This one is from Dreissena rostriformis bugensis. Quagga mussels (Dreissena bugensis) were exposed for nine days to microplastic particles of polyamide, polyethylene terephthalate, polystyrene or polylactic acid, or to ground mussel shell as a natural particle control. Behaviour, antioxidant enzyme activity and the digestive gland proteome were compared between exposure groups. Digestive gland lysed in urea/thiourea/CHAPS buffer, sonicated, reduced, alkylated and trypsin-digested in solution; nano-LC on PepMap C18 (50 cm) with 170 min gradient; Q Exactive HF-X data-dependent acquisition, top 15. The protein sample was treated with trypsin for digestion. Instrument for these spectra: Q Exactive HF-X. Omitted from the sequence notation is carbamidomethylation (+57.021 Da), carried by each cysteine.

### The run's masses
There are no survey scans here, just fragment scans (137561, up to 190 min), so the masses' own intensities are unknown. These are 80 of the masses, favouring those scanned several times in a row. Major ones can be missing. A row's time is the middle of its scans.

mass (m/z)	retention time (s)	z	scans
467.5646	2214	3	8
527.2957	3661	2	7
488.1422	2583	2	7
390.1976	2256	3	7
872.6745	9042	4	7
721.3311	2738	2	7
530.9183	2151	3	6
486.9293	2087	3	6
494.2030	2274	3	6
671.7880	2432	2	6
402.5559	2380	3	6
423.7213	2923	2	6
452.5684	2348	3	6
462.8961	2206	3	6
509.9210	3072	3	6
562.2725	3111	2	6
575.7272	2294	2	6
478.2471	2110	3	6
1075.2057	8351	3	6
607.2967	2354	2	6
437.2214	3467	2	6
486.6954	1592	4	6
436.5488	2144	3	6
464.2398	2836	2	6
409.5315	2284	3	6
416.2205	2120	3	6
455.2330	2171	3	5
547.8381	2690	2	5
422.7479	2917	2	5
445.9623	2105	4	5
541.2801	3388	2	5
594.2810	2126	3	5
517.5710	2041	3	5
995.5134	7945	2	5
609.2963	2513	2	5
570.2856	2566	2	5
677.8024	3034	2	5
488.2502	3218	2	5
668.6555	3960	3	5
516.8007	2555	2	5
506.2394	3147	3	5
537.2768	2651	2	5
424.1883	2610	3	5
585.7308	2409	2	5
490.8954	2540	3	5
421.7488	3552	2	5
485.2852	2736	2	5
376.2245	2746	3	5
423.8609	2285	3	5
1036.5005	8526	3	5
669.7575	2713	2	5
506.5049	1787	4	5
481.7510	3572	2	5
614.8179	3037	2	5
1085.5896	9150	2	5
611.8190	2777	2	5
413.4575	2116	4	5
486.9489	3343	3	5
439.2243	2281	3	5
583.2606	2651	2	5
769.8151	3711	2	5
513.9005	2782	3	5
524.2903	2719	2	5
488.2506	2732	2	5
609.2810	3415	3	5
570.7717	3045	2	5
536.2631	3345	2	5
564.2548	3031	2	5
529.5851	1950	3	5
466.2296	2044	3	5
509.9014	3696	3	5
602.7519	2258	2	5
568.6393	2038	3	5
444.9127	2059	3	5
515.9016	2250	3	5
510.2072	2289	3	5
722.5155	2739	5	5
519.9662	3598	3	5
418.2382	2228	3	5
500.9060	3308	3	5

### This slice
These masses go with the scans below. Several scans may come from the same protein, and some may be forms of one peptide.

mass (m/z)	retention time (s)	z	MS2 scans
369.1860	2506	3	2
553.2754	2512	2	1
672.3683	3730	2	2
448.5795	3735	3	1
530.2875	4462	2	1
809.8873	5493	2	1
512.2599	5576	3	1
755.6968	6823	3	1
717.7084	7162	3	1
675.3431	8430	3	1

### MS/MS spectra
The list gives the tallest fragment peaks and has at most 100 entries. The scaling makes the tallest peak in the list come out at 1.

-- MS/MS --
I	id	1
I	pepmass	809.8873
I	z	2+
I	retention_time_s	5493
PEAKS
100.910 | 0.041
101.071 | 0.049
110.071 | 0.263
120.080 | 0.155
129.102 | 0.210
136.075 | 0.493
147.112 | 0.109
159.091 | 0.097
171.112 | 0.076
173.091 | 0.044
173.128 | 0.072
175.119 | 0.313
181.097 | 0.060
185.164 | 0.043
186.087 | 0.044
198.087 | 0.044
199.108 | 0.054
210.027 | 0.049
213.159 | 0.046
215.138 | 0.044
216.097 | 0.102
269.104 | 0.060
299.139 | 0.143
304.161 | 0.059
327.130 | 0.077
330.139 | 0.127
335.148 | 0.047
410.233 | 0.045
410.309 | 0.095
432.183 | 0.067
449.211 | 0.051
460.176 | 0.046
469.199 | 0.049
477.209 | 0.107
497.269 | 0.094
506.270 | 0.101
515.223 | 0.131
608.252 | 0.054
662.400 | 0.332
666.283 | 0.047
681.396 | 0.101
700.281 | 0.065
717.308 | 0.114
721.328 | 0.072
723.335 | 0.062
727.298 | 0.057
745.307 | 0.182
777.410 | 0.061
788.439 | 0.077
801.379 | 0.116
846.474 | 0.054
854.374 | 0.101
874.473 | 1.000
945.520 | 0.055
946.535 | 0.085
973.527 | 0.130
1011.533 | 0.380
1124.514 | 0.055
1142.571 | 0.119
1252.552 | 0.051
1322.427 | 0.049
Assignment: SGANFMHPDGAFLVR (confidence 90%)
Protein: Growth factor receptor-bound protein 2 (DPMN_030915, A0A9D4RHJ1, Dreissena polymorpha)
What each peak is:
* 874.473 = y8
* 1011.533 = y9
* 662.400 = y6
* 175.119 = y1
* 110.071 = Imm-H
* 745.307 = b7
* 120.080 = Imm-F
* 330.139 = b4
* 1142.571 = y10
* 801.379 = p-NH3²⁺
* 717.308 = a7
* 477.209 = b5
* 216.097 = b3
* 506.270 = y9²⁺
* 497.269 = y9-H2O²⁺
* 269.104 = int. MH
* 727.298 = b7-H2O
* 608.252 = b6
* 449.211 = a5
* 460.176 = b5-NH3
* 213.159 = int. LV
* 198.087 = b3-H2O
* 186.087 = int. AN
* 185.164 = int. LV-CO

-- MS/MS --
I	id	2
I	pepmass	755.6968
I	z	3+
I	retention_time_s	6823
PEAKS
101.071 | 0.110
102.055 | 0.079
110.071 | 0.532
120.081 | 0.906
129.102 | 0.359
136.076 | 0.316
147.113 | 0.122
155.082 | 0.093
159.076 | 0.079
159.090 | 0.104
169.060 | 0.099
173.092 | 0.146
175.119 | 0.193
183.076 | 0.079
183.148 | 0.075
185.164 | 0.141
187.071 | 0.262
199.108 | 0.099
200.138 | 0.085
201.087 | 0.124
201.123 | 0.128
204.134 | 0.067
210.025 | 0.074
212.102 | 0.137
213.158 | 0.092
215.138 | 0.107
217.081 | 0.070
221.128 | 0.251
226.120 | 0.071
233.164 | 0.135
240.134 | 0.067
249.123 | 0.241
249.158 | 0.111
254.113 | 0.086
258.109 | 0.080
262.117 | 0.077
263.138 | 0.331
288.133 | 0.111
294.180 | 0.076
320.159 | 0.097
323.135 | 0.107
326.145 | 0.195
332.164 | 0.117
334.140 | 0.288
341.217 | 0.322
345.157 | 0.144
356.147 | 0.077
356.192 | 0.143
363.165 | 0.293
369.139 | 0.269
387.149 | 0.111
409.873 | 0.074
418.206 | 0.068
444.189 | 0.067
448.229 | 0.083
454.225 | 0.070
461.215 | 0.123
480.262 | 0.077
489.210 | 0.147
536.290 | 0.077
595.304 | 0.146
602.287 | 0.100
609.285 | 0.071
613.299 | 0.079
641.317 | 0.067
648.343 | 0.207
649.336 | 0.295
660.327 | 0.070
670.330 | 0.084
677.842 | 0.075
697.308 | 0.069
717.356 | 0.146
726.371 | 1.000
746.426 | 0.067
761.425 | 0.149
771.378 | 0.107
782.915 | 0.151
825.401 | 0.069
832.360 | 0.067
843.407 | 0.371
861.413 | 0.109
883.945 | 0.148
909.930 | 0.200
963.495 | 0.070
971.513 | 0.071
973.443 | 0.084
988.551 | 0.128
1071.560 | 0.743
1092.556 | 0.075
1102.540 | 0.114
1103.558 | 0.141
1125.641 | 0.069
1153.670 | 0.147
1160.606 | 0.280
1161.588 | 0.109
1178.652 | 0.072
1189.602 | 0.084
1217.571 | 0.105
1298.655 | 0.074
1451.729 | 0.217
Assignment: EGFIPNNYIDMKPHEWFK (confidence 99%)
Protein: Growth factor receptor-bound protein 2 (DPMN_030915, A0A9D4RHJ1, Dreissena polymorpha)
What each peak is:
* 120.081 = Imm-F
* 110.071 = Imm-H
* 843.407 = y6
* 129.102 = y1-H2O
* 136.076 = Imm-Y
* 334.140 = b3
* 187.071 = b2
* 909.930 = y14²⁺
* 326.145 = int. PNN
* 489.210 = int. PNNY
* 147.113 = y1
* 1102.540 = y8
* 861.413 = y13²⁺
* 1217.571 = y9
* 159.090 = Imm-W
* 169.060 = b2-H2O
* 102.055 = a1
* 159.076 = a2
* 480.262 = y3
* 294.180 = y2
* 971.513 = y7
* 609.285 = y9²⁺
* 697.308 = int. PHEWF
* 825.401 = y6-H2O

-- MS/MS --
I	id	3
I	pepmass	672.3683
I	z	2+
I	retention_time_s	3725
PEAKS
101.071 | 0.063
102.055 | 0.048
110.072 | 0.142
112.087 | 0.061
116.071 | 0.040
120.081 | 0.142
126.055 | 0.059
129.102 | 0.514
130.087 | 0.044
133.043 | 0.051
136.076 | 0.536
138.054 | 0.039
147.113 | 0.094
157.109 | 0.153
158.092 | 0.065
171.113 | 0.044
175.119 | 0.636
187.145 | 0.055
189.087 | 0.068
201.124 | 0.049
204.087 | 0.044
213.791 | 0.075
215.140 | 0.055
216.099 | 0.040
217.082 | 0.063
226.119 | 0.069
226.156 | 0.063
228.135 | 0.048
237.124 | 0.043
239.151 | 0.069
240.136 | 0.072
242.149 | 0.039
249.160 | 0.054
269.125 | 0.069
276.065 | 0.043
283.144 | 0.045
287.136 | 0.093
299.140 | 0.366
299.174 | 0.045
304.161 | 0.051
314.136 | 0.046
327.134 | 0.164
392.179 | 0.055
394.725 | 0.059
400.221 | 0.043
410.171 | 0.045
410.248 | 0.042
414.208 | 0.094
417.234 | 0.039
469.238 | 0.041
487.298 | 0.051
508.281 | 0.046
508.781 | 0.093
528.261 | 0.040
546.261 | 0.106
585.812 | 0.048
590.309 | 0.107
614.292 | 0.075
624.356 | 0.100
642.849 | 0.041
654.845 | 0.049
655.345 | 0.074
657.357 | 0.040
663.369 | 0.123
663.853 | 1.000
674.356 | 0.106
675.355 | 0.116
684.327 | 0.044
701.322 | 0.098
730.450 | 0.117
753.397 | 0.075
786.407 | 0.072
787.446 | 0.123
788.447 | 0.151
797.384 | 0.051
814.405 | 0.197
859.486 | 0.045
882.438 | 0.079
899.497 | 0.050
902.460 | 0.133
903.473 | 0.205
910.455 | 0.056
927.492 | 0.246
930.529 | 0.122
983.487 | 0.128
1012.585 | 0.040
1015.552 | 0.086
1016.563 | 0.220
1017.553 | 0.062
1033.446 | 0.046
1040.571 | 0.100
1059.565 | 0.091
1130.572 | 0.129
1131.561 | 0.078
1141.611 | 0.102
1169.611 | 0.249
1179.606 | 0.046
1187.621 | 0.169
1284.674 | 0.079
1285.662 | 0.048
Assignment: RQEAESILLER (confidence 99%)
Protein: Growth factor receptor-bound protein 2 (DPMN_030915, A0A9D4RHJ1, Dreissena polymorpha)
What each peak is:
* 663.853 = p-NH3²⁺
* 175.119 = y1
* 299.140 = b5-NH3²⁺
* 1169.611 = b10
* 927.492 = b8
* 814.405 = b7
* 1187.621 = y10
* 157.109 = y1-H2O
* 663.369 = p-H2O²⁺
* 930.529 = y8
* 730.450 = y6
* 1040.571 = b9
* 701.322 = b6
* 414.208 = b3
* 287.136 = y2-NH3
* 1059.565 = y9
* 614.292 = b5
* 786.407 = a7
* 158.092 = y1-NH3
* 101.071 = Imm-Q
* 112.087 = Imm-R-NH3
* 910.455 = b8-NH3
* 304.161 = y2
* 797.384 = b7-NH3
* 899.497 = a8
* 102.055 = Imm-E
* 585.812 = y10-NH3²⁺
* 859.486 = y7
* 400.221 = y3-NH3
Probably co-isolated: YYLDLKENQR (2+, m/z 671.34): b2 327.134, y4 546.261, y5 674.356, y6 787.446, y8 1015.552

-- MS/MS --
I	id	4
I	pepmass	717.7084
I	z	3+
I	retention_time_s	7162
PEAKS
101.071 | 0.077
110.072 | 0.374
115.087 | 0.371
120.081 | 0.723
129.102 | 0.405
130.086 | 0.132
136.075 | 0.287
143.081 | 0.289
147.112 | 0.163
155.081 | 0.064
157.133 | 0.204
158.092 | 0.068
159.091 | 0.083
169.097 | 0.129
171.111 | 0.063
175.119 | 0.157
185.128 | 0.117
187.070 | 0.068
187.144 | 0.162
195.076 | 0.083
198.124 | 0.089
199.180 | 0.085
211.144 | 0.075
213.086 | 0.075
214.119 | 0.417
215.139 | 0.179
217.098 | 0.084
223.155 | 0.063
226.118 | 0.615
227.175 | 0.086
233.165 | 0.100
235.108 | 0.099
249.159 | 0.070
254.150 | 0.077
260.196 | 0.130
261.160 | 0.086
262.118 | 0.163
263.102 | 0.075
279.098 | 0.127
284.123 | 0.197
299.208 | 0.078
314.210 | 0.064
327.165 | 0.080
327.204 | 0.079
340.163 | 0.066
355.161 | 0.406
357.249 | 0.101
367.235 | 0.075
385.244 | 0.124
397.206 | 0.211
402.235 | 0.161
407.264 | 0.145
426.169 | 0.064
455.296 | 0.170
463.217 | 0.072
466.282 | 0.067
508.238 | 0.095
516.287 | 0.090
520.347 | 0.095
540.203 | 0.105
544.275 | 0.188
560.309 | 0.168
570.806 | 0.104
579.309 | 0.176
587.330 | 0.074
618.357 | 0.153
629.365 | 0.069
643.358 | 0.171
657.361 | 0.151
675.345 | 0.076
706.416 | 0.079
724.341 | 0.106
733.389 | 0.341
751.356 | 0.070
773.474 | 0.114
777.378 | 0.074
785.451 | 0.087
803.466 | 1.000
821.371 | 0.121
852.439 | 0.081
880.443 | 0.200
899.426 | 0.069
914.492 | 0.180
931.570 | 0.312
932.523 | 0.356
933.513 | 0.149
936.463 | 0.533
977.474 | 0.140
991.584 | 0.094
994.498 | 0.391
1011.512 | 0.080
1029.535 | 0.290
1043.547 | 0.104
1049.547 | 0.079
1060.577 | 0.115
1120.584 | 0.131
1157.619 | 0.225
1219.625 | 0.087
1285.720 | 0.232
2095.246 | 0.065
Assignment: KAAALYDFNPQEPGELFLK (confidence 99%)
Protein: Growth factor receptor-bound protein 2 (DPMN_030915, A0A9D4RHJ1, Dreissena polymorpha)
What each peak is:
* 803.466 = y7
* 120.081 = Imm-F
* 214.119 = int. AAA
* 355.161 = int. PQE
* 129.102 = y1-H2O
* 994.498 = b9
* 733.389 = b7
* 136.075 = Imm-Y
* 1157.619 = y10
* 397.206 = int. PGEL
* 880.443 = b8
* 284.123 = int. EPG
* 544.275 = int. PGELF
* 914.492 = y8-H2O
* 579.309 = y10²⁺
* 455.296 = b5
* 147.112 = y1
* 402.235 = y7²⁺
* 618.357 = b6
* 657.361 = int. PGELFL
* 407.264 = y3
* 977.474 = b9-NH3
* 130.086 = y1-NH3
* 260.196 = y2
* 1060.577 = y9
* 1043.547 = y9-NH3
* 570.806 = y10-NH3²⁺
* 520.347 = y4
* 1219.625 = b11
* 785.451 = y7-H2O
* 327.204 = int. AAAL
* 706.416 = y6
* 254.150 = b3-NH3
* 101.071 = Imm-Q
* 463.217 = int. ALYD
* 340.163 = int. NPQ

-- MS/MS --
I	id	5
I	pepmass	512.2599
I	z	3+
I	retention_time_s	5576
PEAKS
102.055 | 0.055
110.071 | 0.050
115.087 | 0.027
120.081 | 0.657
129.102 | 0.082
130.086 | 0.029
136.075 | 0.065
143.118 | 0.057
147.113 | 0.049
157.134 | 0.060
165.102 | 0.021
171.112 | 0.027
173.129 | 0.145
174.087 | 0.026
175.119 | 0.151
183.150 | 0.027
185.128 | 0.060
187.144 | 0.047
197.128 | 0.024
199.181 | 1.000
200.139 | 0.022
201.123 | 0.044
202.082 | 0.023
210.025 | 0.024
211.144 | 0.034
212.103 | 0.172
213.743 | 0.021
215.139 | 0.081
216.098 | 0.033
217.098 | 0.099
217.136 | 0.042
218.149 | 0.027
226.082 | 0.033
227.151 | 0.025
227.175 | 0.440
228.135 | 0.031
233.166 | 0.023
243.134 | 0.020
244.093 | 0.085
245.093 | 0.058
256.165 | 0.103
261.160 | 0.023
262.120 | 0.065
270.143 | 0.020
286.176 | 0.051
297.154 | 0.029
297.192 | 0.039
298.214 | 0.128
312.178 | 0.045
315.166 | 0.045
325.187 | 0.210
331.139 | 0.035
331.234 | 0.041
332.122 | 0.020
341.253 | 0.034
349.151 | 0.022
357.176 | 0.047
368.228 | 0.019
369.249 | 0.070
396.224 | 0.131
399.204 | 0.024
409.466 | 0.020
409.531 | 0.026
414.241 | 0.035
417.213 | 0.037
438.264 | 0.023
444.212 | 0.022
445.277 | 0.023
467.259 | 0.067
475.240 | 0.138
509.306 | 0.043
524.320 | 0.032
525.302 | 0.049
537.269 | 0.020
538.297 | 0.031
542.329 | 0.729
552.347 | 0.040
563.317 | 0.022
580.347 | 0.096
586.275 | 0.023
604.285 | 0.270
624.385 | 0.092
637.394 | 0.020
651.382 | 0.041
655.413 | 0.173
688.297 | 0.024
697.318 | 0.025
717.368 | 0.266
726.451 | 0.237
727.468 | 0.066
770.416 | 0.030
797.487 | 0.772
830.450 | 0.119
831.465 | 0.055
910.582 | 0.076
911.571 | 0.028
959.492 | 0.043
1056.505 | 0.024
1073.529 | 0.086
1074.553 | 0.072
Assignment: FNSINELIEYHR (confidence 99%)
Protein: Growth factor receptor-bound protein 2 (DPMN_030915, A0A9D4RHJ1, Dreissena polymorpha)
What each peak is:
* 120.081 = Imm-F
* 604.285 = y4
* 717.368 = y5
* 175.119 = y1
* 475.240 = y3
* 830.450 = y6
* 1073.529 = y8
* 136.075 = Imm-Y
* 262.120 = b2
* 245.093 = b2-NH3
* 102.055 = Imm-E
* 110.071 = Imm-H
* 357.176 = int. INE
* 315.166 = int. NSI
* 312.178 = y2
* 959.492 = y7
* 331.139 = b3-H2O
* 297.154 = int. NSI-H2O
* 1056.505 = y8-NH3
* 688.297 = b6-NH3
* 586.275 = y4-H2O
* 444.212 = int. SINE
* 349.151 = b3
* 537.269 = y8²⁺
* 332.122 = b3-NH3

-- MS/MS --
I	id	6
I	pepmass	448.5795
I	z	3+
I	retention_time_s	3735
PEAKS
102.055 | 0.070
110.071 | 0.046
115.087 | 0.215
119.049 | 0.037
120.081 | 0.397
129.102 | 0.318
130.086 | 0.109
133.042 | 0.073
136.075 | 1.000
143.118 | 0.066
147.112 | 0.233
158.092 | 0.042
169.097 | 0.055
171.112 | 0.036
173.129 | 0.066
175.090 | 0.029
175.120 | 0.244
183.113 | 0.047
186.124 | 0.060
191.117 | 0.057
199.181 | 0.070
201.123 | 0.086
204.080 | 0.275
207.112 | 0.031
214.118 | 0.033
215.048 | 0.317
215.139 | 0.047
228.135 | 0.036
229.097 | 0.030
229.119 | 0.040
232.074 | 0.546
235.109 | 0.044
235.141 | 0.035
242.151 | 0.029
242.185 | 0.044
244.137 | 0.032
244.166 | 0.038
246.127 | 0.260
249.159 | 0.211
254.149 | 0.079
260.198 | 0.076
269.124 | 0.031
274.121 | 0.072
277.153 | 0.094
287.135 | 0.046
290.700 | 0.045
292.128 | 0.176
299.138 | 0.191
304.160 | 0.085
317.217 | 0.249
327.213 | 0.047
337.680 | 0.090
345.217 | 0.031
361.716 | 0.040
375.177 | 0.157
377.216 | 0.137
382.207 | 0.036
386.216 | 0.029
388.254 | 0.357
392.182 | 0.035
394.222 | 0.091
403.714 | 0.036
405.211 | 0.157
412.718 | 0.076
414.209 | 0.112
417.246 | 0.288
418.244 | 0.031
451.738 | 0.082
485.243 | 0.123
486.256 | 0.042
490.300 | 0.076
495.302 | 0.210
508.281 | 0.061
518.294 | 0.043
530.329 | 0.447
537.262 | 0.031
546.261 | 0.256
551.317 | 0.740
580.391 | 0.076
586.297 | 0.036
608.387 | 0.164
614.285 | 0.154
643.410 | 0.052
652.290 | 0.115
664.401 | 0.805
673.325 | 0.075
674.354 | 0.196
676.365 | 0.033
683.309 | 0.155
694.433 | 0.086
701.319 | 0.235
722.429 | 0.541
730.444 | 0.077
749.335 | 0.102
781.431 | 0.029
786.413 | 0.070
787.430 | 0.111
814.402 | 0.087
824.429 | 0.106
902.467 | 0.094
Same neutral mass as scan 3, in a different charge state and at about the same time. Recurring here: that scan's b3, b5, b6, b7, y1, y2 and y6.
Assignment: RQEAESILLER (confidence 99%)
Protein: Growth factor receptor-bound protein 2 (DPMN_030915, A0A9D4RHJ1, Dreissena polymorpha)
What each peak is:
* 530.329 = y4
* 417.246 = y3
* 175.120 = y1
* 701.319 = b6
* 299.138 = b5-NH3²⁺
* 683.309 = b6-H2O
* 614.285 = b5
* 485.243 = b4
* 414.209 = b3
* 814.402 = b7
* 304.160 = y2
* 730.444 = y6
* 673.325 = a6
* 786.413 = a7
* 102.055 = Imm-E
* 643.410 = y5
* 287.135 = y2-NH3
* 158.092 = y1-NH3
* 586.297 = a5
* 386.216 = a3

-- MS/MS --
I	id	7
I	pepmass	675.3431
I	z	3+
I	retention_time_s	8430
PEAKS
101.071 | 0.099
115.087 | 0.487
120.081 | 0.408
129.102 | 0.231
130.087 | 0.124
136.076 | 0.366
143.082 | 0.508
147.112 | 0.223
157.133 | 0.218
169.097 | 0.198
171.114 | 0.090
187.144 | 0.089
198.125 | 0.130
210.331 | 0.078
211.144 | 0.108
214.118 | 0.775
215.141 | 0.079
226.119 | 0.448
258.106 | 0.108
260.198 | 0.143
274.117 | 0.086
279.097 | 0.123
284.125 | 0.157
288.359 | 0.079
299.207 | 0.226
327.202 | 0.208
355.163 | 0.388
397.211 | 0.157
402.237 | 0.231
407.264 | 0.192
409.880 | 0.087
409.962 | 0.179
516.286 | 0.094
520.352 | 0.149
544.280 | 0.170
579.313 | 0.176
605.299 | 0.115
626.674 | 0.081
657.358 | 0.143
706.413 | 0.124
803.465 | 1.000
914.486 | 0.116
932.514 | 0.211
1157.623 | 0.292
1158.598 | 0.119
Assignment: AAALYDFNPQEPGELFLK selected as M+1 (confidence 95%)
Protein: Growth factor receptor-bound protein 2 (DPMN_030915, A0A9D4RHJ1, Dreissena polymorpha)
What each peak is:
* 803.465 = y7
* 214.118 = b3
* 143.082 = b2
* 115.087 = a2
* 226.119 = int. PQ
* 120.081 = Imm-F
* 355.163 = int. PQE
* 136.076 = Imm-Y
* 1157.623 = y10
* 129.102 = y1-H2O
* 402.237 = y7²⁺
* 299.207 = a4
* 147.112 = y1
* 932.514 = y8
* 327.202 = b4
* 407.264 = y3
* 579.313 = y10²⁺
* 544.280 = int. PGELF
* 397.211 = int. PGEL
* 284.125 = int. EPG
* 520.352 = y4
* 260.198 = y2
* 657.358 = int. PGELFL
* 198.125 = int. PQ-CO
* 706.413 = y6
* 130.087 = y1-NH3
* 279.097 = int. YD
* 914.486 = y8-H2O
* 605.299 = b6
* 101.071 = Imm-Q

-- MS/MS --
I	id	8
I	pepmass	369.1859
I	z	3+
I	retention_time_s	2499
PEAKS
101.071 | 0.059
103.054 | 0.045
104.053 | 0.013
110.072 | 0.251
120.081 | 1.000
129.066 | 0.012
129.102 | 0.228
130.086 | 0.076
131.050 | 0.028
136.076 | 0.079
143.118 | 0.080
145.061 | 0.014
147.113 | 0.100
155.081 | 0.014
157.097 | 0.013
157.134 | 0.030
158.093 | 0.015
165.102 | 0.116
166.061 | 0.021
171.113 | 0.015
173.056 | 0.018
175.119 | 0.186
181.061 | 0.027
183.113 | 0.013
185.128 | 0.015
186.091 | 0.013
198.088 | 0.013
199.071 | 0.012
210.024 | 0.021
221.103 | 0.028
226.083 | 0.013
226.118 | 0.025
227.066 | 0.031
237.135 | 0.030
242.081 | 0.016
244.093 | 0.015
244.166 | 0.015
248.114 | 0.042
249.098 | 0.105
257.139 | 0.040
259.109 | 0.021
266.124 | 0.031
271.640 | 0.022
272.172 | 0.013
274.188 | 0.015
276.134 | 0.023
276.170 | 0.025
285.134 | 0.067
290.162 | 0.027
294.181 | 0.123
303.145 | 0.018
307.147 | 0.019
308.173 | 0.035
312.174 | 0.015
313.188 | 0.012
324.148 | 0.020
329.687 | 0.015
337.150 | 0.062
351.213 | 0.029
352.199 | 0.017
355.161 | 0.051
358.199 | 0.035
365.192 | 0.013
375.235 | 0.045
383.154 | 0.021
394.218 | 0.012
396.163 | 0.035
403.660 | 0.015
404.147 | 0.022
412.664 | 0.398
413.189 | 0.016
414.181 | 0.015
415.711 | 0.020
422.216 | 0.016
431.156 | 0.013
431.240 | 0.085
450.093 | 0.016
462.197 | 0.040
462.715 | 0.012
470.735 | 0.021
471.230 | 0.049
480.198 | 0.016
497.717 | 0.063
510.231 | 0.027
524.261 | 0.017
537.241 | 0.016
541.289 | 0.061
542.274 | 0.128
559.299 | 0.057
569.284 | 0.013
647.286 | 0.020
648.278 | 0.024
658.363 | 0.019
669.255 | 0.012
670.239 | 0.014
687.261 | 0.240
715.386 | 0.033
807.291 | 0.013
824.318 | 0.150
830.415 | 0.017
Assignment: FQDGVQHFK (confidence 99%)
Protein: Growth factor receptor-bound protein 2 (DPMN_030915, A0A9D4RHJ1, Dreissena polymorpha)
What each peak is:
* 120.081 = Imm-F
* 110.072 = Imm-H
* 129.102 = y1-H2O
* 542.274 = y4-NH3
* 294.181 = y2
* 147.113 = y1
* 431.240 = y3
* 130.086 = y1-NH3
* 541.289 = y4-H2O
* 101.071 = Imm-Q
* 559.299 = y4
* 471.230 = y8-NH3²⁺
* 358.199 = y6²⁺
* 715.386 = y6
* 276.170 = y2-H2O
* 276.134 = b2
* 271.640 = y4-NH3²⁺
* 259.109 = b2-NH3
* 470.735 = y8-H2O²⁺
* 415.711 = y7²⁺
* 658.363 = y5
* 830.415 = y7
* 422.216 = int. GVQH
* 329.687 = y5²⁺
* 431.156 = b4-NH3
* 365.192 = int. VQH

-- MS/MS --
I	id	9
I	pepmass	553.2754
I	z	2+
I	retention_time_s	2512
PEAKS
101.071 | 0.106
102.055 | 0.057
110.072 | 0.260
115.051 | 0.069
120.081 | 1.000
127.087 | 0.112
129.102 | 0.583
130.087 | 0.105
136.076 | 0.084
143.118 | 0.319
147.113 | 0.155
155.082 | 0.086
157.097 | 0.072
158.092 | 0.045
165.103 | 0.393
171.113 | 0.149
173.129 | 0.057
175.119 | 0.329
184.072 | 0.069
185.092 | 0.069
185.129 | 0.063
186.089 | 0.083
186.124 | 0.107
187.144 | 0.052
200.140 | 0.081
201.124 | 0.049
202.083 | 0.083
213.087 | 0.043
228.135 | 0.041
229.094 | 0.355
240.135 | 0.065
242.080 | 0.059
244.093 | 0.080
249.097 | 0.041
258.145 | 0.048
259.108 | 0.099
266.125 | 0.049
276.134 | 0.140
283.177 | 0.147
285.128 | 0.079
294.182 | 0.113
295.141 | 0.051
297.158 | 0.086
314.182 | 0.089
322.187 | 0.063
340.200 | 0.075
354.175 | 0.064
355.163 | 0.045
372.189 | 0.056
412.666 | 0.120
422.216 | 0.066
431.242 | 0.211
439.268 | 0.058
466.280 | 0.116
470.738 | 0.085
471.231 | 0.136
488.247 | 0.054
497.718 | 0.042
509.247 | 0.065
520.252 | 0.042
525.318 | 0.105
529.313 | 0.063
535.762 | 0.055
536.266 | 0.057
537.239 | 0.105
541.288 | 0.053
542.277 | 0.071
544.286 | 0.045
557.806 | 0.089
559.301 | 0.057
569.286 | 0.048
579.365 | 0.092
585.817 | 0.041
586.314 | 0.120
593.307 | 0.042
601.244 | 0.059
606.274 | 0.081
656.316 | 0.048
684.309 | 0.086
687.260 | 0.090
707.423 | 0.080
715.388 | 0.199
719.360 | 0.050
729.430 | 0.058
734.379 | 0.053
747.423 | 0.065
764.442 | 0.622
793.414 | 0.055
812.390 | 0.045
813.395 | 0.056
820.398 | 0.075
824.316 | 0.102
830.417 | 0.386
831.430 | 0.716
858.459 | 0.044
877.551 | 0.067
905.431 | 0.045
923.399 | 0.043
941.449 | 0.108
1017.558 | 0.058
Same neutral mass as scan 8, in a different charge state and at about the same time. The peaks in common include scan 8's b2, y1, y2, y3, y4, y6 and y7.
Assignment: FQDGVQHFK (confidence 99%)
Protein: Growth factor receptor-bound protein 2 (DPMN_030915, A0A9D4RHJ1, Dreissena polymorpha)
What each peak is:
* 120.081 = Imm-F
* 129.102 = y1-H2O
* 830.417 = y7
* 110.072 = Imm-H
* 431.242 = y3
* 715.388 = y6
* 147.113 = y1
* 276.134 = b2
* 471.231 = y8-NH3²⁺
* 294.182 = y2
* 941.449 = y8-NH3
* 101.071 = Imm-Q
* 130.087 = y1-NH3
* 259.108 = b2-NH3
* 470.738 = y8-H2O²⁺
* 542.277 = y4-NH3
* 422.216 = int. GVQH
* 559.301 = y4
* 813.395 = y7-NH3
* 541.288 = y4-H2O
Probably co-isolated: GGNLGQIYKR (2+, m/z 553.31): b2 115.051, y1 175.119, b3 229.094, y3 466.280, y4 579.365, y5 707.423, y6 764.442

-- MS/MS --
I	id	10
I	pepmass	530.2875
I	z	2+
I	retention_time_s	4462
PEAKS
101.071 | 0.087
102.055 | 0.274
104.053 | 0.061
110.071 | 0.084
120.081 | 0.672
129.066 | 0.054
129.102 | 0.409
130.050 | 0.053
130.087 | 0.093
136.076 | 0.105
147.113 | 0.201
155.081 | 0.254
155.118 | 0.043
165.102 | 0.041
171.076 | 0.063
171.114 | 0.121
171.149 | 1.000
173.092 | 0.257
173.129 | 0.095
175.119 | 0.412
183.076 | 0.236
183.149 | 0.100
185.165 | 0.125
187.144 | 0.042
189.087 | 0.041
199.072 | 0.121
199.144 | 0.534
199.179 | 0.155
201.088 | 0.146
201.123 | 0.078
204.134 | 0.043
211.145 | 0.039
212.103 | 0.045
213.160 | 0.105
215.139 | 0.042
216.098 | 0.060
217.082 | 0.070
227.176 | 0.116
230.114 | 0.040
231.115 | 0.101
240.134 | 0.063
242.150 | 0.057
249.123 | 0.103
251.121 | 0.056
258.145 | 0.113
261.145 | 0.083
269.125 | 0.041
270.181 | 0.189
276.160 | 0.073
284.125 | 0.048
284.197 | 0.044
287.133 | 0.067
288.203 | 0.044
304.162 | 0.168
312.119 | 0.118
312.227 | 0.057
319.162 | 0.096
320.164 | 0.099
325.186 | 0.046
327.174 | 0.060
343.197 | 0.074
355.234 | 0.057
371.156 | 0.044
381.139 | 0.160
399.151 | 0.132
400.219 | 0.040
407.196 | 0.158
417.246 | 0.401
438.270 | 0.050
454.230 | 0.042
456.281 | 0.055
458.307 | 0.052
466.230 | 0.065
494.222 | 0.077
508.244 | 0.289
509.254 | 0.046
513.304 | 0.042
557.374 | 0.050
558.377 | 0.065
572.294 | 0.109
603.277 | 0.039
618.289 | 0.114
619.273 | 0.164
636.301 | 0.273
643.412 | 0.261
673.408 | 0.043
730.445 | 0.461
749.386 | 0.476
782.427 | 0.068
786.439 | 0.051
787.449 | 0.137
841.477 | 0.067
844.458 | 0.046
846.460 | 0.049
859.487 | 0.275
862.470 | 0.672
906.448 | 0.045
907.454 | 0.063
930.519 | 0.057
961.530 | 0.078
Relative to scan 6, the neutral mass is about 284.16 Da lighter. The peaks in common include that scan's y1, y2, y3, y5 and y6. Moved by the same mass: that scan's b4 to 201.088 (b2 here).
Assignment: EAESILLER (confidence 99%)
Protein: Growth factor receptor-bound protein 2 (DPMN_030915, A0A9D4RHJ1, Dreissena polymorpha)
What each peak is:
* 730.445 = y6
* 175.119 = y1
* 417.246 = y3
* 859.487 = y7
* 102.055 = a1
* 643.412 = y5
* 173.092 = a2
* 183.076 = b2-H2O
* 304.162 = y2
* 201.088 = b2
* 399.151 = b4-H2O
* 312.119 = b3-H2O
* 841.477 = y7-H2O
* 287.133 = y2-NH3
* 930.519 = y8
* 513.304 = y4-NH3
* 400.219 = y3-NH3

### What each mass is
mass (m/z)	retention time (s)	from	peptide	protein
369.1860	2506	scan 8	FQDGVQHFK	Growth factor receptor-bound protein 2 (A0A9D4RHJ1)
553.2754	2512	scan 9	FQDGVQHFK	Growth factor receptor-bound protein 2 (A0A9D4RHJ1)
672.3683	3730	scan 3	RQEAESILLER	Growth factor receptor-bound protein 2 (A0A9D4RHJ1)
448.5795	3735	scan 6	RQEAESILLER	Growth factor receptor-bound protein 2 (A0A9D4RHJ1)
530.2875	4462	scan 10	EAESILLER	Growth factor receptor-bound protein 2 (A0A9D4RHJ1)
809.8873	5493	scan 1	SGANFMHPDGAFLVR	Growth factor receptor-bound protein 2 (A0A9D4RHJ1)
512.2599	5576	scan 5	FNSINELIEYHR	Growth factor receptor-bound protein 2 (A0A9D4RHJ1)
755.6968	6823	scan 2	EGFIPNNYIDMKPHEWFK	Growth factor receptor-bound protein 2 (A0A9D4RHJ1)
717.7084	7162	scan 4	KAAALYDFNPQEPGELFLK	Growth factor receptor-bound protein 2 (A0A9D4RHJ1)
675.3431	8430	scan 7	AAALYDFNPQEPGELFLK selected as M+1	Growth factor receptor-bound protein 2 (A0A9D4RHJ1)

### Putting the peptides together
- Scans 1, 2, 3, 4, 5, 6, 7, 8, 9 and 10: 8 peptides of Growth factor receptor-bound protein 2 (DPMN_030915, A0A9D4RHJ1, Dreissena polymorpha). These scans cover residues 45-62, 67-92, 107-115, 131-142 and 173-191 of its 246 residues.